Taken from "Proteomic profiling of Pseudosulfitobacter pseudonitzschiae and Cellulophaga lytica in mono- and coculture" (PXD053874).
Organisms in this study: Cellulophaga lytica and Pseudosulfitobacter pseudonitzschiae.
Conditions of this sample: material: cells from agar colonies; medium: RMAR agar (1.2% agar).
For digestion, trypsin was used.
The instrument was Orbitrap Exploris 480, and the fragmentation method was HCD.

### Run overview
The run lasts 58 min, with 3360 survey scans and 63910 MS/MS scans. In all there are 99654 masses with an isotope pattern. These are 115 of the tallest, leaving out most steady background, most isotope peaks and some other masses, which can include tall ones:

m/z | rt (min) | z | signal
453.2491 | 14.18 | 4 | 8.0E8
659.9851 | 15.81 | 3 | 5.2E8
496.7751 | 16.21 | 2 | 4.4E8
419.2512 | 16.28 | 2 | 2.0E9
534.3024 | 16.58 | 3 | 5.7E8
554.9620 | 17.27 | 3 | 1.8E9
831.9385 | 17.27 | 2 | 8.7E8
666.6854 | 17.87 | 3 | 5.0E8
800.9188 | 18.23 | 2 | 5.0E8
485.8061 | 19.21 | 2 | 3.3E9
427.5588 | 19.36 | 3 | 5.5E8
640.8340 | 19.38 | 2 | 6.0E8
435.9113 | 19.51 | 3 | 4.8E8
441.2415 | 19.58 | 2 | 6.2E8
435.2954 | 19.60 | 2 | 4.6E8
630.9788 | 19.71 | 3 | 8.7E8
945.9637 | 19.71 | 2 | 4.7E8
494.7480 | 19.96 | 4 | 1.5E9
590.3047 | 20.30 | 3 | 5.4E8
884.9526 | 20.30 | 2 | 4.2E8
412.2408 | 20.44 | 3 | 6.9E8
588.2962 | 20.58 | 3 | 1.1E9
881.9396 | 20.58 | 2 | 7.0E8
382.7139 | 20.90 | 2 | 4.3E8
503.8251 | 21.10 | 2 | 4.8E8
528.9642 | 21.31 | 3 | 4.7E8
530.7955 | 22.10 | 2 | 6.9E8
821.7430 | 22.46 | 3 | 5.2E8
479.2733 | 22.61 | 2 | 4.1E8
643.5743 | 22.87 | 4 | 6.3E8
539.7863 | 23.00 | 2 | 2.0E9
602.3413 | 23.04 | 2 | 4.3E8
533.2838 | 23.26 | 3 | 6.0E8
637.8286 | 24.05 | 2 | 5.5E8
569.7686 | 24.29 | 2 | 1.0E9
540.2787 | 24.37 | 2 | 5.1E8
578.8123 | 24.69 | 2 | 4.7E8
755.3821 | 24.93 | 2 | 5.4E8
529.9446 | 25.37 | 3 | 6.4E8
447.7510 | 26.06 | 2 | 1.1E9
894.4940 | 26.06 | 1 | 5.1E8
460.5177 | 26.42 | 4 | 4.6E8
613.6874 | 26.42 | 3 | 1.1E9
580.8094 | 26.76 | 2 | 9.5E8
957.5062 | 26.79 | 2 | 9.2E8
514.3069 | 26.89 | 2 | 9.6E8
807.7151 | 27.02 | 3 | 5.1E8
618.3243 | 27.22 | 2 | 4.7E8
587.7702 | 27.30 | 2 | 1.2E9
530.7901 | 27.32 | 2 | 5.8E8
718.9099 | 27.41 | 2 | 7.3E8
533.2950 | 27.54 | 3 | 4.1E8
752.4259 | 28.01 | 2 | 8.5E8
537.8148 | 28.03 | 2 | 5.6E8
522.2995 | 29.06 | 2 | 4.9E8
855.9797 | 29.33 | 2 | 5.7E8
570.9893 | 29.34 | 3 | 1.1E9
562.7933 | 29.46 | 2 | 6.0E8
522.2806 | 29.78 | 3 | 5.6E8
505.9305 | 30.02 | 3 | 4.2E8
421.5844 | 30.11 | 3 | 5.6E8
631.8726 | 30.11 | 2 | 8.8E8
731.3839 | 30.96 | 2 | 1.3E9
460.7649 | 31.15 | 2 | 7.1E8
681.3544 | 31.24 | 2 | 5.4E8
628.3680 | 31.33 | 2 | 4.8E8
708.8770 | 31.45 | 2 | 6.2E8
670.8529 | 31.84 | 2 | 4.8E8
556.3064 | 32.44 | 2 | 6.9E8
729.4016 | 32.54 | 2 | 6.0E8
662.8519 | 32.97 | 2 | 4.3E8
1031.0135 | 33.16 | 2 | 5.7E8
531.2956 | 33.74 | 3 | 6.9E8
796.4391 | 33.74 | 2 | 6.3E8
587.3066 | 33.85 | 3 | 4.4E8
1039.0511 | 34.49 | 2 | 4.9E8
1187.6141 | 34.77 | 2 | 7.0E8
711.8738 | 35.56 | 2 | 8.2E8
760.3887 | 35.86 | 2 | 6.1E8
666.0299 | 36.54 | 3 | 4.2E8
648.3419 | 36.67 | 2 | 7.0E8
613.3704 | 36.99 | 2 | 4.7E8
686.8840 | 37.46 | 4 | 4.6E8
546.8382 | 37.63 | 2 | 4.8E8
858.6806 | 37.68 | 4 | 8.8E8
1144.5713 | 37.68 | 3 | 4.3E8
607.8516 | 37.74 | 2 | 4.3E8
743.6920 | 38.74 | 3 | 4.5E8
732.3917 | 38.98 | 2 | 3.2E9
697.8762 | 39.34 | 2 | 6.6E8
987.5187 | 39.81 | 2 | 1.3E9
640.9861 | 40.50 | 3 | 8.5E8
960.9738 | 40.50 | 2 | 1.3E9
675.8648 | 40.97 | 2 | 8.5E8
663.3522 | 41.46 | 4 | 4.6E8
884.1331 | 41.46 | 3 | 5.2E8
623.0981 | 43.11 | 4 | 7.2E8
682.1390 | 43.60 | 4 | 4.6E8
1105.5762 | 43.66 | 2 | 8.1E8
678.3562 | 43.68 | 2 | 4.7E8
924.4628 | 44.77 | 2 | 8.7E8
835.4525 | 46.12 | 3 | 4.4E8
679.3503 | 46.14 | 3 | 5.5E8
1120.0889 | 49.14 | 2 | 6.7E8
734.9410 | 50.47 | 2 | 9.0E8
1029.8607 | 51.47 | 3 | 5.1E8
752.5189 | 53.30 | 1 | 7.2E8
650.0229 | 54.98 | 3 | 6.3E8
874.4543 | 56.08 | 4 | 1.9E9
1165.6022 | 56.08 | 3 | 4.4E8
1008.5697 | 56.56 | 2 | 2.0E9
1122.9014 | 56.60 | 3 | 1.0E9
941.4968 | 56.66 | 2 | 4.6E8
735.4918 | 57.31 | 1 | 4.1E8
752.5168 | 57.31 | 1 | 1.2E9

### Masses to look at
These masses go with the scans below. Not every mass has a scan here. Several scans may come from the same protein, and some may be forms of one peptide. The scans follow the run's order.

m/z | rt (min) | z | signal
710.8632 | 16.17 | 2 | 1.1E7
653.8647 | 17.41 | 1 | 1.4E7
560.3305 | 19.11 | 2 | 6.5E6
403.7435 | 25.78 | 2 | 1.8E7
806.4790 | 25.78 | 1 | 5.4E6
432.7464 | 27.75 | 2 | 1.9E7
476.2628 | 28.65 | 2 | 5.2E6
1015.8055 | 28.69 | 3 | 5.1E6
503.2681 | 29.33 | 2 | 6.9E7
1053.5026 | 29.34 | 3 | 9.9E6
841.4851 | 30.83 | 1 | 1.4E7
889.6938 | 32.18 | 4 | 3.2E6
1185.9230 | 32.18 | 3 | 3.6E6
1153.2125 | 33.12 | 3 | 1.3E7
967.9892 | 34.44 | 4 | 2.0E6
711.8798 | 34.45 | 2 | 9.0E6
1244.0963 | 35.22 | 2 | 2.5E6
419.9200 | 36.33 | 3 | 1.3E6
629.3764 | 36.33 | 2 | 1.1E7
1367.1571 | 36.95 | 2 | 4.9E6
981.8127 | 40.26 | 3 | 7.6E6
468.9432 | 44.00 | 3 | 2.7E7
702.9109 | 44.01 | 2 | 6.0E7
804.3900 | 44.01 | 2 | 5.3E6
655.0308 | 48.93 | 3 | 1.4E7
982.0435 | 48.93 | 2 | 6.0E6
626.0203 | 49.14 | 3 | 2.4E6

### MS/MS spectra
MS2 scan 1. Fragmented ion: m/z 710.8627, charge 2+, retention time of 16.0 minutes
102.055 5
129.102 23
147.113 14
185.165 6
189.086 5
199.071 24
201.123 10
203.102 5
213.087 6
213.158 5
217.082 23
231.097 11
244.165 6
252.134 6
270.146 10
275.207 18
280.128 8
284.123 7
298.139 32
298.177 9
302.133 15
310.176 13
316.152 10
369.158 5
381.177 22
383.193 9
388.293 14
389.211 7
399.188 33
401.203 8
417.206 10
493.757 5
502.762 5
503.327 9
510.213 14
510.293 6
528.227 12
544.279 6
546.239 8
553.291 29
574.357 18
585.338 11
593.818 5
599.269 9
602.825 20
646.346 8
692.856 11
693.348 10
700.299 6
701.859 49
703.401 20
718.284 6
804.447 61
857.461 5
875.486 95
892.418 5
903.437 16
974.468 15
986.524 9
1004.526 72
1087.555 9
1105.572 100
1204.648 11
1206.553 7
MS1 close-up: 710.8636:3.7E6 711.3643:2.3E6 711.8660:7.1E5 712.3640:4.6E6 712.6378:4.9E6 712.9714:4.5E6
Interpretation: TDVWEAMQLSLK
Estimated probability: 30%
Source protein: Inner membrane ABC transporter permease protein YdcV (ydcV, A0A221K001, Pseudosulfitobacter pseudonitzschiae), if the peptide is right
Ion assignments:
- 147.113: y1
- 1105.572: y9
- 553.291: y9 2+
- 1204.648: y10
- 602.825: y10 2+
- 217.082: b2
- 316.152: b3
- 129.102: y1-H2O
- 1087.555: y9-H2O
- 544.279: y9-H2O 2+
- 593.818: y10-H2O 2+
- 199.071: b2-H2O
- 298.139: b3-H2O
- 189.086: a2
- 701.859: parent-H2O 2+
- 102.055: imm E

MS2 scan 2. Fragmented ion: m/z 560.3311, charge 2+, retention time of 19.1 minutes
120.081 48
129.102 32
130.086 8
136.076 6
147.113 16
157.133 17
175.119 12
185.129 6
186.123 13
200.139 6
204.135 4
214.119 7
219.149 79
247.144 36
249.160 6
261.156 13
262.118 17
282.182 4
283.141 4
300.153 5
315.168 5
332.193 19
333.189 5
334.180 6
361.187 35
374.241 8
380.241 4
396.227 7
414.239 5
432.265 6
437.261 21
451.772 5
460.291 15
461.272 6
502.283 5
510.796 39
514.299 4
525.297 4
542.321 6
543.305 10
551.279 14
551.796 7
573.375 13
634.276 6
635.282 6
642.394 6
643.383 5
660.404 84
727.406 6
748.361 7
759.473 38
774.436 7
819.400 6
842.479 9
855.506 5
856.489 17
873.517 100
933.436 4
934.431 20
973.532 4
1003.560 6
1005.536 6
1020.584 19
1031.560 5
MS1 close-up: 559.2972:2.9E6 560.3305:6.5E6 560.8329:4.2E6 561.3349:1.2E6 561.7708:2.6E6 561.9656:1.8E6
Interpretation: VFNVSLKGQK
Estimated probability: 98%
Source protein: TonB-dependent receptor plug (Celly_0308, F0RHN4)
Ion assignments:
- 147.113: y1
- 332.193: y3
- 460.291: y4
- 573.375: y5
- 660.404: y6
- 759.473: y7
- 380.241: y7 2+
- 873.517: y8
- 437.261: y8 2+
- 1020.584: y9
- 510.796: y9 2+
- 247.144: b2
- 361.187: b3
- 129.102: y1-H2O
- 130.086: y1-NH3
- 315.168: y3-NH3
- 642.394: y6-H2O
- 643.383: y6-NH3
- 855.506: y8-H2O
- 856.489: y8-NH3
- 1003.560: y9-NH3
- 502.283: y9-NH3 2+
- 414.239: b8-H2O 2+
- 219.149: a2
- 333.189: a3
- 186.123: internal KG
- 214.119: internal NV
- 262.118: internal FN
- 120.081: imm F

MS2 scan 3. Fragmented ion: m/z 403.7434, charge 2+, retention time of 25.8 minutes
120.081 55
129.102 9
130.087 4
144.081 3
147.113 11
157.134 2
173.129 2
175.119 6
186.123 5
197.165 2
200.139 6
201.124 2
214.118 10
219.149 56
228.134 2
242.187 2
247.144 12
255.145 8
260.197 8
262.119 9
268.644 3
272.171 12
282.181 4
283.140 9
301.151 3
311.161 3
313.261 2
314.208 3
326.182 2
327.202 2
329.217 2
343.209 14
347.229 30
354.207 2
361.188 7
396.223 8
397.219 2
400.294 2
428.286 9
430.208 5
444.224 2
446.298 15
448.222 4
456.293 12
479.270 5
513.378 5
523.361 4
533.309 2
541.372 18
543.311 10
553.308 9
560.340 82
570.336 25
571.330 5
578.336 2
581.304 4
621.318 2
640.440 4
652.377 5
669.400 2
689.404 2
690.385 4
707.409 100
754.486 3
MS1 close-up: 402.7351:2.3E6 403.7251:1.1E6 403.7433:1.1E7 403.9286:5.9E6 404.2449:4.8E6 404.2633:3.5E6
Relative to scan 2, this peptide measures about 313.18 Da lighter. Recurring here: scan 2's b2, b3 and y1. Moved by the same mass: that scan's y5 to 260.197 (y2 here), y6 to 347.229 (y3 here), y7 to 446.298 (y4 here), y8 to 560.340 (y5 here), y9 to 707.409 (y6 here).
Interpretation: VFNVSLK
Estimated probability: 99%
Source protein: TonB-dependent receptor plug (Celly_0308, F0RHN4)
Ion assignments:
- 147.113: y1
- 260.197: y2
- 347.229: y3
- 446.298: y4
- 560.340: y5
- 707.409: y6
- 354.207: y6 2+
- 247.144: b2
- 361.188: b3
- 129.102: y1-H2O
- 130.087: y1-NH3
- 242.187: y2-H2O
- 329.217: y3-H2O
- 428.286: y4-H2O
- 543.311: y5-NH3
- 689.404: y6-H2O
- 690.385: y6-NH3
- 219.149: a2
- 173.129: internal SL-CO
- 186.123: internal NV-CO
- 201.124: internal SL
- 214.118: internal NV
- 262.119: internal FN
- 283.140: internal NVS-H2O
- 301.151: internal NVS
- 448.222: internal FNVS
- 120.081: imm F
Likely co-fragmented peptide: KVTVLVNLAPR, charge 3, m/z 403.93; its peaks: y1 175.119, y2 272.171, y3 343.209, y4 456.293, b5 541.372, y5 570.336, b6 640.440, y6 669.400, b7 754.486

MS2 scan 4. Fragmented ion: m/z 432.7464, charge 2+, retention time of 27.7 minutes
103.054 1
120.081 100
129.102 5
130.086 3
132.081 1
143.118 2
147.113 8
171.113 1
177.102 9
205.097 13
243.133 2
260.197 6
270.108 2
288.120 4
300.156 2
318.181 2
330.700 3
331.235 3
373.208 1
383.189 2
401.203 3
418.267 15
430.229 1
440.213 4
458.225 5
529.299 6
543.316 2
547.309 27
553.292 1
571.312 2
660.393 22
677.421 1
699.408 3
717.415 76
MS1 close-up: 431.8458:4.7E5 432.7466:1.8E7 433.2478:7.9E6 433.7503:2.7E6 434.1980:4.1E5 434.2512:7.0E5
Interpretation: FGIESALK
Estimated probability: 99%
Source protein: aldehyde dehydrogenase (NAD(+)) (Celly_1128, F0RFK8)
Ion assignments:
- 147.113: y1
- 260.197: y2
- 331.235: y3
- 418.267: y4
- 547.309: y5
- 660.393: y6
- 330.700: y6 2+
- 717.415: y7
- 205.097: b2
- 318.181: b3
- 129.102: y1-H2O
- 130.086: y1-NH3
- 529.299: y5-H2O
- 699.408: y7-H2O
- 177.102: a2
- 143.118: internal GI-CO
- 171.113: internal GI
- 243.133: internal IE
- 270.108: internal ESA-H2O
- 288.120: internal ESA
- 300.156: internal GIE
- 401.203: internal IESA
- 120.081: imm F

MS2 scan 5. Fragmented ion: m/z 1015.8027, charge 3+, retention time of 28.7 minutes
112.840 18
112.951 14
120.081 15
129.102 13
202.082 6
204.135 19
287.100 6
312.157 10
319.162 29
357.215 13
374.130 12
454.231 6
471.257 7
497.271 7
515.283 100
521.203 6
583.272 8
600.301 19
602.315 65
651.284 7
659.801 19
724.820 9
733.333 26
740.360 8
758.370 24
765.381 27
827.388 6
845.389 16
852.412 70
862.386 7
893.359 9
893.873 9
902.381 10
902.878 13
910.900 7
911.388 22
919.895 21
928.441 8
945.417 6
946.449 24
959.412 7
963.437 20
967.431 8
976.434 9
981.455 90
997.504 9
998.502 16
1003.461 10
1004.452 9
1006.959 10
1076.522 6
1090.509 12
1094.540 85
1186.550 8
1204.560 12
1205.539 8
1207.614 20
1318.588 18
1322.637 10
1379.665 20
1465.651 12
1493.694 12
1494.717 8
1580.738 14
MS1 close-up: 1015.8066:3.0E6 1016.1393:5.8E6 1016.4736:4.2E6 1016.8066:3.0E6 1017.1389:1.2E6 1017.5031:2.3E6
Interpretation: KDINEGTSTGSNNFSNGDIIESYSPVDGK
Estimated probability: 99%
Source protein: aldehyde dehydrogenase (NAD(+)) (Celly_1128, F0RFK8)
Ion assignments:
- 204.135: y2
- 319.162: y3
- 515.283: y5
- 602.315: y6
- 765.381: y7
- 852.412: y8
- 981.455: y9
- 1094.540: y10
- 1207.614: y11
- 1322.637: y12
- 1379.665: y13
- 1493.694: y14
- 1580.738: y15
- 357.215: b3
- 471.257: b4
- 600.301: b5
- 758.370: b7
- 845.389: b8
- 946.449: b9
- 1003.461: b10
- 1090.509: b11
- 1204.560: b12
- 1318.588: b13
- 659.801: b13 2+
- 1465.651: b14
- 733.333: b14 2+
- 862.386: b17 2+
- 919.895: b18 2+
- 976.434: b19 2+
- 129.102: y1-H2O
- 497.271: y5-H2O
- 963.437: y9-H2O
- 1076.522: y10-H2O
- 454.231: b4-NH3
- 583.272: b5-NH3
- 740.360: b7-H2O
- 827.388: b8-H2O
- 928.441: b9-H2O
- 1186.550: b12-H2O
- 651.284: b13-NH3 2+
- 724.820: b14-NH3 2+
- 910.900: b18-H2O 2+
- 911.388: b18-NH3 2+
- 967.431: b19-H2O 2+
- 202.082: internal SN
- 287.100: internal NGD
- 312.157: internal PVD
- 374.130: internal SNGD
- 120.081: imm F

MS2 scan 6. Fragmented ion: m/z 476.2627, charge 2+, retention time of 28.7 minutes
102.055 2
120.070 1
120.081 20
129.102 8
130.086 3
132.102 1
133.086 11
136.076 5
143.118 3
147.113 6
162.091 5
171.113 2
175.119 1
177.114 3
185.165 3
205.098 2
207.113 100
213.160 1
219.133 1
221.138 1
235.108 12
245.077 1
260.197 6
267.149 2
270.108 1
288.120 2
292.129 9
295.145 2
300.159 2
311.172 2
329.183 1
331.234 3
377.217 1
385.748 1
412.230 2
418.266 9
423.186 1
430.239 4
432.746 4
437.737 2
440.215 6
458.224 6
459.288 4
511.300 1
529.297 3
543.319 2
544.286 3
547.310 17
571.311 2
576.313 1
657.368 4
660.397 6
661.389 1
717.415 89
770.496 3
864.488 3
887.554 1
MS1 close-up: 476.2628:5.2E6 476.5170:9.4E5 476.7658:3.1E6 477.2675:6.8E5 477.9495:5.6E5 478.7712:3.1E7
Against scan 4, the neutral mass is about 87.03 Da heavier. Shared peaks include that scan's y1, y2, y3, y4, y5, y6 and y7. Moved by the same mass: scan 4's b2 to 292.129 (b3 here).
Interpretation: SFGIESALK
Estimated probability: 99%
Source protein: aldehyde dehydrogenase (NAD(+)) (Celly_1128, F0RFK8)
Ion assignments:
- 147.113: y1
- 260.197: y2
- 331.234: y3
- 418.266: y4
- 547.310: y5
- 660.397: y6
- 717.415: y7
- 864.488: y8
- 432.746: y8 2+
- 235.108: b2
- 292.129: b3
- 129.102: y1-H2O
- 130.086: y1-NH3
- 529.297: y5-H2O
- 207.113: a2
- 143.118: internal GI-CO
- 171.113: internal GI
- 205.098: internal FG
- 270.108: internal ESA-H2O
- 288.120: internal ESA
- 102.055: imm E
- 120.081: imm F

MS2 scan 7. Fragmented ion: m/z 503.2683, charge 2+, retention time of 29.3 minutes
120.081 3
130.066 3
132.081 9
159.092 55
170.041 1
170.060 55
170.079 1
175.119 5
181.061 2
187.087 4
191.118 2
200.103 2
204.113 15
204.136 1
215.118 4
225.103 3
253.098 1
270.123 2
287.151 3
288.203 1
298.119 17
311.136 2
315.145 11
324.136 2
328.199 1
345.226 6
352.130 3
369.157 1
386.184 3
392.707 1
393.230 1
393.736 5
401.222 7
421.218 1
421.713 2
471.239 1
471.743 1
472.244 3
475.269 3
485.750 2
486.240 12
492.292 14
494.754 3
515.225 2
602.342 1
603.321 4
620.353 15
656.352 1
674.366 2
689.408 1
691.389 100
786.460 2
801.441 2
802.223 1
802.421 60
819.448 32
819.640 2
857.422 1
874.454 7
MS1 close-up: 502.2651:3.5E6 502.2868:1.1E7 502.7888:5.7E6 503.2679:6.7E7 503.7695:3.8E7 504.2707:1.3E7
Interpretation: WQAQFGLR
Estimated probability: 99%
Source protein: TonB-dependent receptor plug (Celly_0308, F0RHN4)
Ion assignments:
- 175.119: y1
- 288.203: y2
- 345.226: y3
- 492.292: y4
- 620.353: y5
- 691.389: y6
- 819.448: y7
- 315.145: b2
- 386.184: b3
- 328.199: y3-NH3
- 475.269: y4-NH3
- 603.321: y5-NH3
- 674.366: y6-NH3
- 802.421: y7-NH3
- 298.119: b2-NH3
- 369.157: b3-NH3
- 287.151: a2
- 494.754: parent-NH3 2+
- 200.103: internal QA
- 120.081: imm F
- 159.092: imm W

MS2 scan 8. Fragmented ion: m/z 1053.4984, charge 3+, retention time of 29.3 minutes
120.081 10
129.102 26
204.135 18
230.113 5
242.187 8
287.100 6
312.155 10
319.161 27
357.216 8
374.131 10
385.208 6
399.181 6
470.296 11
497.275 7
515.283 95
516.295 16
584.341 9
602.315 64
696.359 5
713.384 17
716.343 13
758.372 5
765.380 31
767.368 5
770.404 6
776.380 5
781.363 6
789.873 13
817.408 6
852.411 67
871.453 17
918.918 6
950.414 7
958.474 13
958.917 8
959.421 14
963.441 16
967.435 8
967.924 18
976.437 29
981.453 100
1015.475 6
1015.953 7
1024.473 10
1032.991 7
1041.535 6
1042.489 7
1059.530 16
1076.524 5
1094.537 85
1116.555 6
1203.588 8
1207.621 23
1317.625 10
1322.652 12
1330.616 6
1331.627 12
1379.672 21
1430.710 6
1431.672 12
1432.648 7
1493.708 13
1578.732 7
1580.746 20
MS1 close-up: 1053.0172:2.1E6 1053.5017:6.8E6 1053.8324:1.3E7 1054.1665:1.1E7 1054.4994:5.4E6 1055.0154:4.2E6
Against scan 5, the neutral mass is about 113.09 Da heavier. The peaks in common include that scan's y8, y9, y10, y11, y12, y13, y14 and y15. Moved by the same mass: that scan's b3 to 470.296 (b4 here), b4 to 584.341 (b5 here), b5 to 713.384 (b6 here), b7 to 871.453 (b8 here), b9 to 1059.530 (b10 here).
Interpretation: LKDINEGTSTGSNNFSNGDIIESYSPVDGK
Estimated probability: 99%
Source protein: aldehyde dehydrogenase (NAD(+)) (Celly_1128, F0RFK8)
Ion assignments:
- 204.135: y2
- 319.161: y3
- 515.283: y5
- 602.315: y6
- 765.380: y7
- 852.411: y8
- 981.453: y9
- 1094.537: y10
- 1207.621: y11
- 1322.652: y12
- 1379.672: y13
- 1493.708: y14
- 1580.746: y15
- 242.187: b2
- 357.216: b3
- 470.296: b4
- 584.341: b5
- 713.384: b6
- 770.404: b7
- 871.453: b8
- 1059.530: b10
- 1116.555: b11
- 1203.588: b12
- 1317.625: b13
- 1431.672: b14
- 716.343: b14 2+
- 1578.732: b15
- 789.873: b15 2+
- 918.918: b18 2+
- 976.437: b19 2+
- 129.102: y1-H2O
- 497.275: y5-H2O
- 963.441: y9-H2O
- 1076.524: y10-H2O
- 696.359: b6-NH3
- 781.363: b15-NH3 2+
- 967.435: b19-H2O 2+
- 967.924: b19-NH3 2+
- 1024.473: b20-NH3 2+
- 287.100: internal NGD
- 312.155: internal PVD
- 374.131: internal SNGD
- 120.081: imm F

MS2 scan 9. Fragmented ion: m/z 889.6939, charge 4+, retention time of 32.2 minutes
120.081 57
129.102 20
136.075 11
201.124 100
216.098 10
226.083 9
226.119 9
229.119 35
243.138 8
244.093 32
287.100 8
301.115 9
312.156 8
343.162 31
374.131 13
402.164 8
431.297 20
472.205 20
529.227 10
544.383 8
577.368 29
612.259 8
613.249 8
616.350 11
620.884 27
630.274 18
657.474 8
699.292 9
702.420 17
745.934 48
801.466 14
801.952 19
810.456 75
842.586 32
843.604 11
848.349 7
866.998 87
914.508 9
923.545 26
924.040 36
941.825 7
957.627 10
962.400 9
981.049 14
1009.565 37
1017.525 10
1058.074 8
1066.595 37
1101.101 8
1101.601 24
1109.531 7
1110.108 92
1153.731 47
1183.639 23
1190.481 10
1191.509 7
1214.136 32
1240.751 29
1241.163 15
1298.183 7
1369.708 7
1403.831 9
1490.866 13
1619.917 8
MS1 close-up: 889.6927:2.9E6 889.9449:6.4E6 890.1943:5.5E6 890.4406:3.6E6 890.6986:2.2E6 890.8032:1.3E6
Interpretation: DINEGTSTGSNNFSNGDIIESYSPVDGKLIGKVK
Estimated probability: 99%
Source protein: aldehyde dehydrogenase (NAD(+)) (Celly_1128, F0RFK8)
Ion assignments:
- 431.297: y4
- 544.383: y5
- 657.474: y6
- 842.586: y8
- 1153.731: y11
- 577.368: y11 2+
- 1240.751: y12
- 620.884: y12 2+
- 1403.831: y13
- 702.420: y13 2+
- 1490.866: y14
- 745.934: y14 2+
- 1619.917: y15
- 810.456: y15 2+
- 866.998: y16 2+
- 923.545: y17 2+
- 981.049: y18 2+
- 1009.565: y19 2+
- 1066.595: y20 2+
- 1110.108: y21 2+
- 1183.639: y22 2+
- 1369.708: y26 2+
- 229.119: b2
- 343.162: b3
- 472.205: b4
- 529.227: b5
- 630.274: b6
- 962.400: b10
- 1190.481: b12
- 129.102: y1-H2O
- 801.952: y15-NH3 2+
- 1058.074: y20-NH3 2+
- 1101.101: y21-H2O 2+
- 1101.601: y21-NH3 2+
- 612.259: b6-H2O
- 613.249: b6-NH3
- 699.292: b7-H2O
- 201.124: a2
- 216.098: internal NE-CO
- 226.083: internal NE-H2O
- 244.093: internal NE
- 287.100: internal NGD
- 301.115: internal NEG
- 312.156: internal PVD
- 374.131: internal SNGD
- 402.164: internal NEGT
- 120.081: imm F
- 136.075: imm Y
- 924.040: y17 2+ M+1

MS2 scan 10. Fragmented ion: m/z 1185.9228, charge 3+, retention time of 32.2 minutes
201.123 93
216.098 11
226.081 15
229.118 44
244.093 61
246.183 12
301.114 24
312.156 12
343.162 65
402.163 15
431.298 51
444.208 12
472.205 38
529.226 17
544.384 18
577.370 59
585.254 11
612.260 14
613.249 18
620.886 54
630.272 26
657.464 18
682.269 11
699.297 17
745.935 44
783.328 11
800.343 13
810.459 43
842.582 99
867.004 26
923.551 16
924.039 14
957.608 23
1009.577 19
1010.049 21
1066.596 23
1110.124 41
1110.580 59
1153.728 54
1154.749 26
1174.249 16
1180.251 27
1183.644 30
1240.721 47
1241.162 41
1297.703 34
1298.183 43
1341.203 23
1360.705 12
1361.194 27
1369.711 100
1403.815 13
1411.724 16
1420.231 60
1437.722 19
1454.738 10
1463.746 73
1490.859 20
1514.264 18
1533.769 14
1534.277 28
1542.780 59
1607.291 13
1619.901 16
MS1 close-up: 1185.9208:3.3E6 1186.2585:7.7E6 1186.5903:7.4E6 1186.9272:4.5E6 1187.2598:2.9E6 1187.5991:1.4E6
The same neutral mass as scan 9, in a different charge state and at about the same time. Shared peaks include scan 9's y15, y15 2+, y16 2+, y17 2+, y19 2+, y20 2+, y22 2+ and y26 2+.
Interpretation: DINEGTSTGSNNFSNGDIIESYSPVDGKLIGKVK
Estimated probability: 99%
Source protein: aldehyde dehydrogenase (NAD(+)) (Celly_1128, F0RFK8)
Ion assignments:
- 246.183: y2
- 431.298: y4
- 544.384: y5
- 657.464: y6
- 842.582: y8
- 957.608: y9
- 1153.728: y11
- 577.370: y11 2+
- 620.886: y12 2+
- 1403.815: y13
- 1490.859: y14
- 745.935: y14 2+
- 1619.901: y15
- 810.459: y15 2+
- 867.004: y16 2+
- 923.551: y17 2+
- 1009.577: y19 2+
- 1066.596: y20 2+
- 1183.644: y22 2+
- 1341.203: y25 2+
- 1369.711: y26 2+
- 1420.231: y27 2+
- 1463.746: y28 2+
- 1514.264: y29 2+
- 1542.780: y30 2+
- 1607.291: y31 2+
- 229.118: b2
- 343.162: b3
- 472.205: b4
- 529.226: b5
- 630.272: b6
- 1360.705: y26-H2O 2+
- 1361.194: y26-NH3 2+
- 1411.724: y27-NH3 2+
- 1454.738: y28-H2O 2+
- 1533.769: y30-H2O 2+
- 1534.277: y30-NH3 2+
- 612.260: b6-H2O
- 613.249: b6-NH3
- 699.297: b7-H2O
- 800.343: b8-H2O
- 201.123: a2
- 444.208: a4
- 1180.251: parent-NH3 3+
- 216.098: internal NE-CO
- 226.081: internal NE-H2O
- 244.093: internal NE
- 301.114: internal NEG
- 312.156: internal PVD
- 402.163: internal NEGT

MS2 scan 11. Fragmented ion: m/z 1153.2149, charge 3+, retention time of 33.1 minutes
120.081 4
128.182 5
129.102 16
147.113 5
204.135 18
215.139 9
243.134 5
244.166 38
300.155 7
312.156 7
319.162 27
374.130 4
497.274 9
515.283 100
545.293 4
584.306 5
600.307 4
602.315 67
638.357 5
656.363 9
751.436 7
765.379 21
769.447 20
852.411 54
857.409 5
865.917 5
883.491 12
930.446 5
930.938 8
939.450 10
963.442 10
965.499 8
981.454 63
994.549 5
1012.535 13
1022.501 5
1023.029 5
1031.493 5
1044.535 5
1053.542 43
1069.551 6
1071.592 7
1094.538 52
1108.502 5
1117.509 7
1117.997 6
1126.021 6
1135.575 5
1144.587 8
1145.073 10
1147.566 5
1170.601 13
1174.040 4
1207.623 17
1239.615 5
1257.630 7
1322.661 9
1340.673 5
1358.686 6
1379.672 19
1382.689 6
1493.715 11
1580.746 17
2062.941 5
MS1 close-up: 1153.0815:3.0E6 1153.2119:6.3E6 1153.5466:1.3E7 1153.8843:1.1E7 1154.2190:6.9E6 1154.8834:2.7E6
Relative to scan 8, the neutral mass is about 299.15 Da heavier. The peaks in common include that scan's y8, y9, y10, y11, y12, y13, y14 and y15. Moved by the same mass: scan 8's b3 to 656.363 (b6 here), b4 to 769.447 (b7 here), b5 to 883.491 (b8 here), b6 to 1012.535 (b9 here), b7 to 1069.551 (b10 here).
Interpretation: ELGLKDINEGTSTGSNNFSNGDIIESYSPVDGK
Estimated probability: 99%
Source protein: aldehyde dehydrogenase (NAD(+)) (Celly_1128, F0RFK8)
Ion assignments:
- 147.113: y1
- 204.135: y2
- 319.162: y3
- 515.283: y5
- 602.315: y6
- 765.379: y7
- 852.411: y8
- 981.454: y9
- 1094.538: y10
- 1207.623: y11
- 1322.661: y12
- 1379.672: y13
- 1493.715: y14
- 1580.746: y15
- 243.134: b2
- 300.155: b3
- 656.363: b6
- 769.447: b7
- 883.491: b8
- 1012.535: b9
- 1069.551: b10
- 1170.601: b11
- 1257.630: b12
- 1358.686: b13
- 865.917: b17 2+
- 939.450: b18 2+
- 1126.021: b22 2+
- 129.102: y1-H2O
- 497.274: y5-H2O
- 584.306: y6-H2O
- 963.442: y9-H2O
- 638.357: b6-H2O
- 751.436: b7-H2O
- 1239.615: b12-H2O
- 1340.673: b13-H2O
- 857.409: b17-NH3 2+
- 930.446: b18-H2O 2+
- 930.938: b18-NH3 2+
- 1174.040: b23-NH3 2+
- 215.139: a2
- 312.156: internal PVD
- 374.130: internal SNGD
- 120.081: imm F

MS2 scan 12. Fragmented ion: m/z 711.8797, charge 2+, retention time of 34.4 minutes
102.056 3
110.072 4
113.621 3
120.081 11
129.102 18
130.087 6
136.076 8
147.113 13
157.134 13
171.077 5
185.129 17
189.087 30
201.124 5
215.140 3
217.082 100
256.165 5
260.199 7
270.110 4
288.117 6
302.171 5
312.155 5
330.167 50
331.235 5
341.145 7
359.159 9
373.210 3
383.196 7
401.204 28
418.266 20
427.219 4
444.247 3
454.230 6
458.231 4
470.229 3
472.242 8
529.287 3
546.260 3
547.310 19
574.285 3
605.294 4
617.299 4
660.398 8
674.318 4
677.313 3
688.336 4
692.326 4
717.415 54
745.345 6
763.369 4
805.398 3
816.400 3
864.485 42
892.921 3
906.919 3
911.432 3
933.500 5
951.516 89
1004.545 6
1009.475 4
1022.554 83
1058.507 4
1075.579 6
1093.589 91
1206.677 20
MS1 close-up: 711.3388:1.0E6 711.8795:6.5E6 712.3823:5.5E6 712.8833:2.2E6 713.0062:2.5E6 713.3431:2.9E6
Relative to scan 6, this peptide measures about 471.23 Da heavier. Recurring here: that scan's y1, y2, y3, y4, y5, y6, y7 and y8. Moved by the same mass: that scan's b3 to 763.369 (b8 here).
Interpretation: SEIAASFGIESALK
Estimated probability: 99%
Source protein: aldehyde dehydrogenase (NAD(+)) (Celly_1128, F0RFK8)
Ion assignments:
- 147.113: y1
- 260.199: y2
- 331.235: y3
- 418.266: y4
- 547.310: y5
- 660.398: y6
- 717.415: y7
- 864.485: y8
- 951.516: y9
- 1022.554: y10
- 1093.589: y11
- 1206.677: y12
- 217.082: b2
- 330.167: b3
- 401.204: b4
- 472.242: b5
- 763.369: b8
- 129.102: y1-H2O
- 130.087: y1-NH3
- 933.500: y9-H2O
- 1004.545: y10-H2O
- 1075.579: y11-H2O
- 312.155: b3-H2O
- 383.196: b4-H2O
- 454.230: b5-H2O
- 688.336: b7-H2O
- 189.087: a2
- 302.171: a3
- 373.210: a4
- 444.247: a5
- 157.134: internal IA-CO
- 185.129: internal IA
- 256.165: internal IAA
- 270.110: internal ESA-H2O
- 288.117: internal ESA
- 102.056: imm E
- 120.081: imm F

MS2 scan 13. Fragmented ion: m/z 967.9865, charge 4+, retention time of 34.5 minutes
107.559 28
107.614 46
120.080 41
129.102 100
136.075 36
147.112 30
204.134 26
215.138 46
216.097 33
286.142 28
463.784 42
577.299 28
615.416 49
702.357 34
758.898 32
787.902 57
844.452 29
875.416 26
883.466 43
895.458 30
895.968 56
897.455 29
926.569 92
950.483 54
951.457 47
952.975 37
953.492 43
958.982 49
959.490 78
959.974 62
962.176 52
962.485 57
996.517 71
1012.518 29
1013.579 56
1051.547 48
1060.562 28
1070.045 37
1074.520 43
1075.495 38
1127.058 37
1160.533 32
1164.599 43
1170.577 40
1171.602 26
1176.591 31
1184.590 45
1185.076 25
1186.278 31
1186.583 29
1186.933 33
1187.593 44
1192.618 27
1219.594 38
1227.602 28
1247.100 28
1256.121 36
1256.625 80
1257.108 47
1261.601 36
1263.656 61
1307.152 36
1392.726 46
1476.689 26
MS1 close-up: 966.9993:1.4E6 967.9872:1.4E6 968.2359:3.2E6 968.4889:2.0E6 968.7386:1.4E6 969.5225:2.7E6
Compared with scan 11, the neutral mass is about 411.29 Da heavier. The peaks in common include that scan's b9, b11, y1 and y2. Moved by the same mass: that scan's y5 to 926.569 (y9 here), y9 to 1392.726 (y13 here).
Interpretation: ELGLKDINEGTSTGSNNFSNGDIIESYSPVDGKLIGK
Estimated probability: 90%
Source protein: aldehyde dehydrogenase (NAD(+)) (Celly_1128, F0RFK8)
Ion assignments:
- 147.112: y1
- 204.134: y2
- 615.416: y6
- 926.569: y9
- 463.784: y9 2+
- 1013.579: y10
- 1392.726: y13
- 895.968: y17 2+
- 996.517: y19 2+
- 1070.045: y20 2+
- 1127.058: y21 2+
- 1227.602: y23 2+
- 1256.121: y24 2+
- 883.466: b8
- 1012.518: b9
- 1170.577: b11
- 129.102: y1-H2O
- 1247.100: y24-H2O 2+
- 1051.547: b10-H2O
- 577.299: b11-NH3 2+
- 215.138: a2
- 120.080: imm F
- 136.075: imm Y
- 1256.625: y24 2+ M+1

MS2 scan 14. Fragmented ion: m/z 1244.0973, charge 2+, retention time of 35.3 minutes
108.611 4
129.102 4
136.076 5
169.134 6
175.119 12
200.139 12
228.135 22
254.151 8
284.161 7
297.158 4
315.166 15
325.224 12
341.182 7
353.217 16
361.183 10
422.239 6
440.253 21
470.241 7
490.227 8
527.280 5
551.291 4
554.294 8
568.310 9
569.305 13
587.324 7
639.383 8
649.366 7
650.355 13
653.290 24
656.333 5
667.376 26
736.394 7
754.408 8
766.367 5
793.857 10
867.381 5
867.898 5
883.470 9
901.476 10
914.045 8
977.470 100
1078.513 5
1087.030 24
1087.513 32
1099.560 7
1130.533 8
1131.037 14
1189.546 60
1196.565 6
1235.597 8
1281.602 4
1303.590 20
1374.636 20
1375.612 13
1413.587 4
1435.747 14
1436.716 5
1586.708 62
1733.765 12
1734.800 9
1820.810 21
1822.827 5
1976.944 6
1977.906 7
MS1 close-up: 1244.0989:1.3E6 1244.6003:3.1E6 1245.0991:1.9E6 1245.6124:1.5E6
Interpretation: NISPVGVSFPDANPDPNIYEADR
Estimated probability: 99%
Source protein: TonB-dependent receptor plug (Celly_0308, F0RHN4)
Ion assignments:
- 175.119: y1
- 361.183: y3
- 490.227: y4
- 653.290: y5
- 766.367: y6
- 977.470: y8
- 1189.546: y10
- 1303.590: y11
- 1374.636: y12
- 1586.708: y14
- 793.857: y14 2+
- 1733.765: y15
- 867.381: y15 2+
- 1820.810: y16
- 1130.533: y21 2+
- 228.135: b2
- 315.166: b3
- 568.310: b6
- 667.376: b7
- 754.408: b8
- 901.476: b9
- 1078.513: y20-NH3 2+
- 297.158: b3-H2O
- 649.366: b7-H2O
- 650.355: b7-NH3
- 736.394: b8-H2O
- 883.470: b9-H2O
- 1281.602: b13-NH3
- 200.139: a2
- 639.383: a7
- 254.151: internal PVG
- 284.161: internal SPV
- 341.182: internal SPVG
- 353.217: internal PVGV
- 440.253: internal PVGVS
- 136.076: imm Y
- 1131.037: y21 2+ M+1

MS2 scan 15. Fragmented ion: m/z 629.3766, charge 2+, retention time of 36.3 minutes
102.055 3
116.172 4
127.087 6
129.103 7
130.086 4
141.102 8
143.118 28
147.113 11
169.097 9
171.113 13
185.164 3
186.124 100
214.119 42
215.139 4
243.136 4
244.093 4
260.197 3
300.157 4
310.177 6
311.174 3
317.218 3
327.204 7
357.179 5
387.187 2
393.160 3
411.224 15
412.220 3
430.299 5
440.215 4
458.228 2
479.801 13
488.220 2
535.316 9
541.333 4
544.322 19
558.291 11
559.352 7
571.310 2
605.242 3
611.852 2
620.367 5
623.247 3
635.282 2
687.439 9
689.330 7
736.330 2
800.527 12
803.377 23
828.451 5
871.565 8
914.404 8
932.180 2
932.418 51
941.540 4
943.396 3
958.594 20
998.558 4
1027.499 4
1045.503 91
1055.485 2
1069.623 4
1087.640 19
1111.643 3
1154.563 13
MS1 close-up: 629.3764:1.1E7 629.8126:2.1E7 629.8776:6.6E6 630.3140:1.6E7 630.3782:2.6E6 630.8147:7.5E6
Interpretation: GIESALKELGLK
Estimated probability: 99%
Source protein: aldehyde dehydrogenase (NAD(+)) (Celly_1128, F0RFK8)
Ion assignments:
- 147.113: y1
- 260.197: y2
- 317.218: y3
- 430.299: y4
- 559.352: y5
- 687.439: y6
- 800.527: y7
- 871.565: y8
- 958.594: y9
- 479.801: y9 2+
- 1087.640: y10
- 544.322: y10 2+
- 171.113: b2
- 300.157: b3
- 387.187: b4
- 458.228: b5
- 571.310: b6
- 828.451: b8
- 941.540: b9
- 998.558: b10
- 1111.643: b11
- 129.103: y1-H2O
- 130.086: y1-NH3
- 541.333: y5-H2O
- 1069.623: y10-H2O
- 535.316: y10-H2O 2+
- 440.215: b5-H2O
- 143.118: a2
- 620.367: parent-H2O 2+
- 102.055: imm E

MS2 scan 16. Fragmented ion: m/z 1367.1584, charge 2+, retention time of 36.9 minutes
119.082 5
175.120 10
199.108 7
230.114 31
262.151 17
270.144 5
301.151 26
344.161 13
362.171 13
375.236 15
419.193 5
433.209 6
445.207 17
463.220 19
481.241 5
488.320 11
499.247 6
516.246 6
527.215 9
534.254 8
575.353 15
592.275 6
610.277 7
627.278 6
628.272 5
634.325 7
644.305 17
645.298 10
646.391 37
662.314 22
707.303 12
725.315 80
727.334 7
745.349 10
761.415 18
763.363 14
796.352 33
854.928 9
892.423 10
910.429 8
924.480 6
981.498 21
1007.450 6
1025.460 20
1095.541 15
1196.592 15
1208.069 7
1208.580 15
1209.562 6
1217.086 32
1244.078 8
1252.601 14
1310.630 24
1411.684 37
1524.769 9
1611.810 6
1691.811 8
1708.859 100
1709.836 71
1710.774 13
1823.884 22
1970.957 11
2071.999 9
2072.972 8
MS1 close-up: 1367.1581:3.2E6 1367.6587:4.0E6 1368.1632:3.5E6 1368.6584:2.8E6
Interpretation: TQAPTYTFDPSLTNTNGYDASLLSR
Estimated probability: 99%
Source protein: TonB-dependent receptor plug (Celly_0308, F0RHN4)
Ion assignments:
- 175.120: y1
- 262.151: y2
- 375.236: y3
- 488.320: y4
- 575.353: y5
- 646.391: y6
- 761.415: y7
- 924.480: y8
- 981.498: y9
- 1095.541: y10
- 1196.592: y11
- 1310.630: y12
- 1411.684: y13
- 1524.769: y14
- 1611.810: y15
- 1708.859: y16
- 854.928: y16 2+
- 1823.884: y17
- 1970.957: y18
- 2071.999: y19
- 1217.086: y22 2+
- 1252.601: y23 2+
- 230.114: b2
- 301.151: b3
- 499.247: b5
- 662.314: b6
- 763.363: b7
- 910.429: b8
- 1025.460: b9
- 1691.811: y16-NH3
- 1208.069: y22-H2O 2+
- 1208.580: y22-NH3 2+
- 1244.078: y23-NH3 2+
- 481.241: b5-H2O
- 644.305: b6-H2O
- 745.349: b7-H2O
- 892.423: b8-H2O
- 1007.450: b9-H2O
- 634.325: a6
- 199.108: internal PT
- 270.144: internal APT
- 344.161: internal PTY-H2O
- 362.171: internal PTY
- 433.209: internal APTY
- 463.220: internal PTYT
- 527.215: internal YTFD
- 725.315: internal PTYTFD

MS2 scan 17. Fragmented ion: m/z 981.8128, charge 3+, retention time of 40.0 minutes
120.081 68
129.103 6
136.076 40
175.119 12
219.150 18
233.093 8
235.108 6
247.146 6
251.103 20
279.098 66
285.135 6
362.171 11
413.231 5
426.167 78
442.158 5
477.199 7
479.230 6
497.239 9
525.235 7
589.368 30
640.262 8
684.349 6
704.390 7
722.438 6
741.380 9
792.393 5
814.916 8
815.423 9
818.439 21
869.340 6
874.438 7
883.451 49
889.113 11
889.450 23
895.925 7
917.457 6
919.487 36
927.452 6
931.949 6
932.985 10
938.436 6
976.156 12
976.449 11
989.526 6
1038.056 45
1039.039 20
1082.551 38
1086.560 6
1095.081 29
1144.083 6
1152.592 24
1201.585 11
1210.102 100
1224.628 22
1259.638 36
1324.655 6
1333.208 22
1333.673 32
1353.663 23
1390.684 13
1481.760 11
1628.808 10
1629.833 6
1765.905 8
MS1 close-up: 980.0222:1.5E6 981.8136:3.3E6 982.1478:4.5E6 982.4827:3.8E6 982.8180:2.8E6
Interpretation: not identified

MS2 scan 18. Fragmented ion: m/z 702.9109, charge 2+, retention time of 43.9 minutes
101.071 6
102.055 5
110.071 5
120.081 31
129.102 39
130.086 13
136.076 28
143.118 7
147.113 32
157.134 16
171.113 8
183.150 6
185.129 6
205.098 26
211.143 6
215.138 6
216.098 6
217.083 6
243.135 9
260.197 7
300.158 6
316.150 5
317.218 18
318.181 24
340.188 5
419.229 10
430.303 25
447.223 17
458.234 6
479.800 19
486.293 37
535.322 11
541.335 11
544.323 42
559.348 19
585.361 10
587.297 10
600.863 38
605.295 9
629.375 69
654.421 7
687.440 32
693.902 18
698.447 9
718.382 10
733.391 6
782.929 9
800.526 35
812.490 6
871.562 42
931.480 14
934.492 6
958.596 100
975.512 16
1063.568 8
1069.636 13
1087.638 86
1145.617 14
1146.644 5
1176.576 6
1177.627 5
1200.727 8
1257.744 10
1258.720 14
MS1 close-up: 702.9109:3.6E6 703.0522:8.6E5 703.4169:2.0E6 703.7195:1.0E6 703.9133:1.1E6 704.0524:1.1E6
Compared with scan 15, this peptide measures about 147.07 Da heavier. Shared peaks include scan 15's y5, y6, y7, y8, y9, y9 2+, y10 and y10 2+. Moved by the same mass: scan 15's b2 to 318.181 (b3 here), b3 to 447.223 (b4 here), b5 to 605.295 (b6 here), b6 to 718.382 (b7 here), b8 to 975.512 (b9 here).
Interpretation: FGIESALKELGLK
Estimated probability: 99%
Source protein: aldehyde dehydrogenase (NAD(+)) (Celly_1128, F0RFK8)
Ion assignments:
- 147.113: y1
- 260.197: y2
- 317.218: y3
- 430.303: y4
- 559.348: y5
- 687.440: y6
- 800.526: y7
- 871.562: y8
- 958.596: y9
- 479.800: y9 2+
- 1087.638: y10
- 544.323: y10 2+
- 1200.727: y11
- 600.863: y11 2+
- 1257.744: y12
- 629.375: y12 2+
- 205.098: b2
- 318.181: b3
- 447.223: b4
- 605.295: b6
- 718.382: b7
- 975.512: b9
- 1145.617: b11
- 1258.720: b12
- 129.102: y1-H2O
- 130.086: y1-NH3
- 541.335: y5-H2O
- 1069.636: y10-H2O
- 535.322: y10-H2O 2+
- 419.229: a4
- 693.902: parent-H2O 2+
- 143.118: internal GI-CO
- 157.134: internal AL-CO
- 171.113: internal GI
- 185.129: internal AL
- 215.138: internal IE-CO
- 217.083: internal ES
- 243.135: internal IE
- 300.158: internal GIE
- 102.055: imm E
- 120.081: imm F

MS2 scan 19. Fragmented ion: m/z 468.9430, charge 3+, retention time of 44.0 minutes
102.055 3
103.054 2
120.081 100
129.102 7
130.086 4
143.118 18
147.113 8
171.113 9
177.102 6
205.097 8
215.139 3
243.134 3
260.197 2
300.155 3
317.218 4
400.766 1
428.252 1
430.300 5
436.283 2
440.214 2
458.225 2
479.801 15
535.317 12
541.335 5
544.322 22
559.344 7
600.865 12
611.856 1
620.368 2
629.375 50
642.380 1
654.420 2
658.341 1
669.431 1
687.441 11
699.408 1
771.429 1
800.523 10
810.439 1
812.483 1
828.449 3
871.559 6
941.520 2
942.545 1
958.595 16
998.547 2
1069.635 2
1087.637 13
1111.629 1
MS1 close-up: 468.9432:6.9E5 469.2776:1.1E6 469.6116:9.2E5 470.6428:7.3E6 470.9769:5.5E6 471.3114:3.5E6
The same neutral mass as scan 18, in a different charge state and at about the same time. Recurring here: that scan's y7, y8, y9, y9 2+, y10, y10 2+, y11 2+ and y12 2+.
Interpretation: FGIESALKELGLK
Estimated probability: 99%
Source protein: aldehyde dehydrogenase (NAD(+)) (Celly_1128, F0RFK8)
Ion assignments:
- 147.113: y1
- 260.197: y2
- 317.218: y3
- 430.300: y4
- 559.344: y5
- 687.441: y6
- 800.523: y7
- 400.766: y7 2+
- 871.559: y8
- 436.283: y8 2+
- 958.595: y9
- 479.801: y9 2+
- 1087.637: y10
- 544.322: y10 2+
- 600.865: y11 2+
- 629.375: y12 2+
- 205.097: b2
- 129.102: y1-H2O
- 130.086: y1-NH3
- 541.335: y5-H2O
- 669.431: y6-H2O
- 1069.635: y10-H2O
- 535.317: y10-H2O 2+
- 620.368: y12-H2O 2+
- 177.102: a2
- 143.118: internal GI-CO
- 171.113: internal GI
- 215.139: internal IE-CO
- 243.134: internal IE
- 300.155: internal GIE
- 428.252: internal KELG
- 102.055: imm E
- 120.081: imm F

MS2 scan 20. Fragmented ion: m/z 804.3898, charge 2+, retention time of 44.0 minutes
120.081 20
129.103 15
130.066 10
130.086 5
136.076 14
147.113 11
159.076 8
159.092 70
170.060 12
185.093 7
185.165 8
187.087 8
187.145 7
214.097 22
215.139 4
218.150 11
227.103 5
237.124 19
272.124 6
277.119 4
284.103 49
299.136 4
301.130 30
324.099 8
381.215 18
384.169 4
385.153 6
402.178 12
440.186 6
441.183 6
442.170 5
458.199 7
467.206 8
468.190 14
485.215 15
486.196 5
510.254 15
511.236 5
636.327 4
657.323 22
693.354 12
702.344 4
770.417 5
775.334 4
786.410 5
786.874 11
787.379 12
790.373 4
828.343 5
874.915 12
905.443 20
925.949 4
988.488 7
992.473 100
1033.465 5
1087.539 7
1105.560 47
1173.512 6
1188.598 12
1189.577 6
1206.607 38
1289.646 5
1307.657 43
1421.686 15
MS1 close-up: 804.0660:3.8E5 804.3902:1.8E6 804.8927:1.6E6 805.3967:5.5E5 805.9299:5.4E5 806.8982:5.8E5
Interpretation: WNTTISTFFEYAK
Estimated probability: 99%
Source protein: TonB-dependent receptor plug (Celly_0308, F0RHN4)
Ion assignments:
- 147.113: y1
- 218.150: y2
- 381.215: y3
- 510.254: y4
- 657.323: y5
- 905.443: y7
- 992.473: y8
- 1105.560: y9
- 1206.607: y10
- 1307.657: y11
- 1421.686: y12
- 301.130: b2
- 402.178: b3
- 129.103: y1-H2O
- 130.086: y1-NH3
- 1087.539: y9-H2O
- 1188.598: y10-H2O
- 1189.577: y10-NH3
- 1289.646: y11-H2O
- 702.344: y12-H2O 2+
- 284.103: b2-NH3
- 384.169: b3-H2O
- 385.153: b3-NH3
- 485.215: b4-H2O
- 486.196: b4-NH3
- 187.145: internal TI-CO
- 215.139: internal TI
- 277.119: internal FE
- 440.186: internal FEY
- 120.081: imm F
- 136.076: imm Y
- 159.092: imm W

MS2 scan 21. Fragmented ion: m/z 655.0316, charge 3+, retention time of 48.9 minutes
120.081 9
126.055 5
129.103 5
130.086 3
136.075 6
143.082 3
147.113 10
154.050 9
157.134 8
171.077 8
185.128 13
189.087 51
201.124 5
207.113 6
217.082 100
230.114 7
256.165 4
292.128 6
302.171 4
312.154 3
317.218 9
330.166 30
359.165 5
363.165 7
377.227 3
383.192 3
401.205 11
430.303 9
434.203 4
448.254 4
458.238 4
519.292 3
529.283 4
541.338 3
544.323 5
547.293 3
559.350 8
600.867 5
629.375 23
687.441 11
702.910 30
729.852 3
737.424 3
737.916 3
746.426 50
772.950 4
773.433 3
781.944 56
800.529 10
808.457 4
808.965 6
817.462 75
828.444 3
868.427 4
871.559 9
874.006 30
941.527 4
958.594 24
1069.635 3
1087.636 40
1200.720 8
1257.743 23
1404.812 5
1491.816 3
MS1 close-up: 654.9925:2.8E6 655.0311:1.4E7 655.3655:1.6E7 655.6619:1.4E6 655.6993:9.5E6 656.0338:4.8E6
Compared with scan 12, this peptide measures about 540.33 Da heavier. Shared peaks include scan 12's b2, b3, b4 and y1. Shifted by that mass: that scan's y2 to 800.529 (y7 here), y3 to 871.559 (y8 here), y4 to 958.594 (y9 here), y5 to 1087.636 (y10 here), y6 to 1200.720 (y11 here).
Interpretation: SEIAASFGIESALKELGLK
Estimated probability: 99%
Source protein: aldehyde dehydrogenase (NAD(+)) (Celly_1128, F0RFK8)
Ion assignments:
- 147.113: y1
- 317.218: y3
- 430.303: y4
- 559.350: y5
- 687.441: y6
- 800.529: y7
- 871.559: y8
- 958.594: y9
- 1087.636: y10
- 544.323: y10 2+
- 1200.720: y11
- 600.867: y11 2+
- 1257.743: y12
- 629.375: y12 2+
- 1404.812: y13
- 702.910: y13 2+
- 746.426: y14 2+
- 781.944: y15 2+
- 817.462: y16 2+
- 874.006: y17 2+
- 217.082: b2
- 330.166: b3
- 401.205: b4
- 129.103: y1-H2O
- 130.086: y1-NH3
- 541.338: y5-H2O
- 1069.635: y10-H2O
- 737.424: y14-H2O 2+
- 737.916: y14-NH3 2+
- 773.433: y15-NH3 2+
- 808.457: y16-H2O 2+
- 312.154: b3-H2O
- 383.192: b4-H2O
- 189.087: a2
- 302.171: a3
- 143.082: internal AA
- 157.134: internal IA-CO
- 185.128: internal IA
- 230.114: internal AAS
- 256.165: internal IAA
- 292.128: internal SFG
- 363.165: internal ASFG
- 120.081: imm F
- 808.965: y16-H2O 2+ M+1

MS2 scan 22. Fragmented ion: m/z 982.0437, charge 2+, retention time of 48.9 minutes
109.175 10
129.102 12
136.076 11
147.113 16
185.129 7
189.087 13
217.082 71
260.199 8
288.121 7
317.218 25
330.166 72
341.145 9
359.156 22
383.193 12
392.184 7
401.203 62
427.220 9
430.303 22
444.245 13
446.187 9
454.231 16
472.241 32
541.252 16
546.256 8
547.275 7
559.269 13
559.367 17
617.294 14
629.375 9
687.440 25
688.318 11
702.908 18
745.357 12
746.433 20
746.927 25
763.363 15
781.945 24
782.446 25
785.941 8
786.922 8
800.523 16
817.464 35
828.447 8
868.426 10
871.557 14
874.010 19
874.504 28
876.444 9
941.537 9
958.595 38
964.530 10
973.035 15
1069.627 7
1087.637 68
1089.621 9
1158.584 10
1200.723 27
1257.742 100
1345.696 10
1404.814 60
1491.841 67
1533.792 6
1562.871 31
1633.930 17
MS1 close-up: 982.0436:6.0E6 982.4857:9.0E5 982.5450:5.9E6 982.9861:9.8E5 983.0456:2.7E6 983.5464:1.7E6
The same neutral mass as scan 21, in a different charge state and at about the same time. Shared peaks include that scan's y12, y12 2+, y13, y13 2+, y14 2+, y15 2+, y16 2+ and y17 2+.
Interpretation: SEIAASFGIESALKELGLK
Estimated probability: 99%
Source protein: aldehyde dehydrogenase (NAD(+)) (Celly_1128, F0RFK8)
Ion assignments:
- 147.113: y1
- 260.199: y2
- 317.218: y3
- 430.303: y4
- 687.440: y6
- 800.523: y7
- 871.557: y8
- 958.595: y9
- 1087.637: y10
- 1200.723: y11
- 1257.742: y12
- 629.375: y12 2+
- 1404.814: y13
- 702.908: y13 2+
- 1491.841: y14
- 746.433: y14 2+
- 1562.871: y15
- 781.945: y15 2+
- 1633.930: y16
- 817.464: y16 2+
- 874.010: y17 2+
- 217.082: b2
- 330.166: b3
- 401.203: b4
- 472.241: b5
- 559.269: b6
- 763.363: b8
- 876.444: b9
- 1533.792: b15
- 129.102: y1-H2O
- 1069.627: y10-H2O
- 383.193: b4-H2O
- 454.231: b5-H2O
- 745.357: b8-H2O
- 189.087: a2
- 444.245: a5
- 973.035: parent-H2O 2+
- 185.129: internal IA
- 288.121: internal ESA
- 782.446: y15 2+ M+1
- 874.504: y17 2+ M+1

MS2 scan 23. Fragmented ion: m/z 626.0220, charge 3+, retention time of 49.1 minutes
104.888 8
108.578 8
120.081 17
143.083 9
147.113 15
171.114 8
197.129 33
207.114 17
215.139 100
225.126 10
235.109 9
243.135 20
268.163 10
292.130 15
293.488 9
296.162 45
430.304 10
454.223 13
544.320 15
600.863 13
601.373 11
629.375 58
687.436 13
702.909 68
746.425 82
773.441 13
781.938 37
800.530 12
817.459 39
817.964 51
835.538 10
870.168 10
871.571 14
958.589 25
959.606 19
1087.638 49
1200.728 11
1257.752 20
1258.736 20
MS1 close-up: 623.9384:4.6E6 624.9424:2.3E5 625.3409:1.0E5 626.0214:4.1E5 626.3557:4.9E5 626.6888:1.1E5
Relative to scan 22, the neutral mass is about 87.03 Da lighter. Recurring here: scan 22's y10, y11, y12, y12 2+, y13 2+, y14 2+, y15 2+ and y16 2+. Moved by the same mass: that scan's b3 to 243.135 (b2 here).
Interpretation: EIAASFGIESALKELGLK
Estimated probability: 99%
Source protein: aldehyde dehydrogenase (NAD(+)) (Celly_1128, F0RFK8)
Ion assignments:
- 147.113: y1
- 430.304: y4
- 687.436: y6
- 800.530: y7
- 871.571: y8
- 958.589: y9
- 1087.638: y10
- 544.320: y10 2+
- 1200.728: y11
- 600.863: y11 2+
- 1257.752: y12
- 629.375: y12 2+
- 702.909: y13 2+
- 746.425: y14 2+
- 781.938: y15 2+
- 817.459: y16 2+
- 243.135: b2
- 773.441: y15-NH3 2+
- 225.126: b2-H2O
- 296.162: b3-H2O
- 454.223: b5-H2O
- 215.139: a2
- 143.083: internal AA
- 171.114: internal GI
- 207.114: internal SF-CO
- 235.109: internal SF
- 292.130: internal SFG
- 120.081: imm F
- 817.964: y16 2+ M+1

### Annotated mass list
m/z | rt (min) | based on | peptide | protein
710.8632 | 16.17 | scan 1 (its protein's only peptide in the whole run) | TDVWEAMQLSLK (only a guess) | ydcV, if the peptide is right (rests on one peptide)
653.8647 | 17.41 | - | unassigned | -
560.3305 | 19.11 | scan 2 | VFNVSLKGQK | TonB-dependent receptor plug (F0RHN4)
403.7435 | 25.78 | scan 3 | VFNVSLK | TonB-dependent receptor plug (F0RHN4)
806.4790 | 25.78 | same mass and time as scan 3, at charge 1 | VFNVSLK | TonB-dependent receptor plug (F0RHN4)
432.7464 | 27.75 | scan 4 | FGIESALK | aldehyde dehydrogenase (NAD(+)) (F0RFK8)
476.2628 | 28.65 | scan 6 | SFGIESALK | aldehyde dehydrogenase (NAD(+)) (F0RFK8)
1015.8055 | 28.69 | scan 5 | KDINEGTSTGSNNFSNGDIIESYSPVDGK | aldehyde dehydrogenase (NAD(+)) (F0RFK8)
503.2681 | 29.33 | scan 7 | WQAQFGLR | TonB-dependent receptor plug (F0RHN4)
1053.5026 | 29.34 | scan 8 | LKDINEGTSTGSNNFSNGDIIESYSPVDGK | aldehyde dehydrogenase (NAD(+)) (F0RFK8)
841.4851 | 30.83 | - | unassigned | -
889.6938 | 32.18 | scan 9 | DINEGTSTGSNNFSNGDIIESYSPVDGKLIGKVK | aldehyde dehydrogenase (NAD(+)) (F0RFK8)
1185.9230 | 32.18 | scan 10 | DINEGTSTGSNNFSNGDIIESYSPVDGKLIGKVK | aldehyde dehydrogenase (NAD(+)) (F0RFK8)
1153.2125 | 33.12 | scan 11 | ELGLKDINEGTSTGSNNFSNGDIIESYSPVDGK | aldehyde dehydrogenase (NAD(+)) (F0RFK8)
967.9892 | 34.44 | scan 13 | ELGLKDINEGTSTGSNNFSNGDIIESYSPVDGKLIGK | aldehyde dehydrogenase (NAD(+)) (F0RFK8)
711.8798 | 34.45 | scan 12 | SEIAASFGIESALK | aldehyde dehydrogenase (NAD(+)) (F0RFK8)
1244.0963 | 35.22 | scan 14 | NISPVGVSFPDANPDPNIYEADR | TonB-dependent receptor plug (F0RHN4)
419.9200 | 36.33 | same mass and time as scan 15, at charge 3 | GIESALKELGLK | aldehyde dehydrogenase (NAD(+)) (F0RFK8)
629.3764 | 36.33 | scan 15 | GIESALKELGLK | aldehyde dehydrogenase (NAD(+)) (F0RFK8)
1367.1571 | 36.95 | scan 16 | TQAPTYTFDPSLTNTNGYDASLLSR | TonB-dependent receptor plug (F0RHN4)
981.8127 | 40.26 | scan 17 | unassigned | -
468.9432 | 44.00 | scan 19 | FGIESALKELGLK | aldehyde dehydrogenase (NAD(+)) (F0RFK8)
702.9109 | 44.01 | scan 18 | FGIESALKELGLK | aldehyde dehydrogenase (NAD(+)) (F0RFK8)
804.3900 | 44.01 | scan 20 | WNTTISTFFEYAK | TonB-dependent receptor plug (F0RHN4)
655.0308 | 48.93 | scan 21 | SEIAASFGIESALKELGLK | aldehyde dehydrogenase (NAD(+)) (F0RFK8)
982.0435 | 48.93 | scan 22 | SEIAASFGIESALKELGLK | aldehyde dehydrogenase (NAD(+)) (F0RFK8)
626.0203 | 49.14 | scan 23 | EIAASFGIESALKELGLK | aldehyde dehydrogenase (NAD(+)) (F0RFK8)

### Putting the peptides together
- Scans 2, 3, 7, 14, 16 and 20: 6 peptides of TonB-dependent receptor plug (Celly_0308, F0RHN4). These scans cover residues 782-791, 863-875 and 993-1048 of its 1051 residues.
- Scans 4, 5, 6, 8, 9, 10, 11, 12, 13, 15, 18, 19, 21, 22 and 23: 12 peptides of aldehyde dehydrogenase (NAD(+)) (Celly_1128, F0RFK8). These scans cover residues 2-54 of its 517 residues.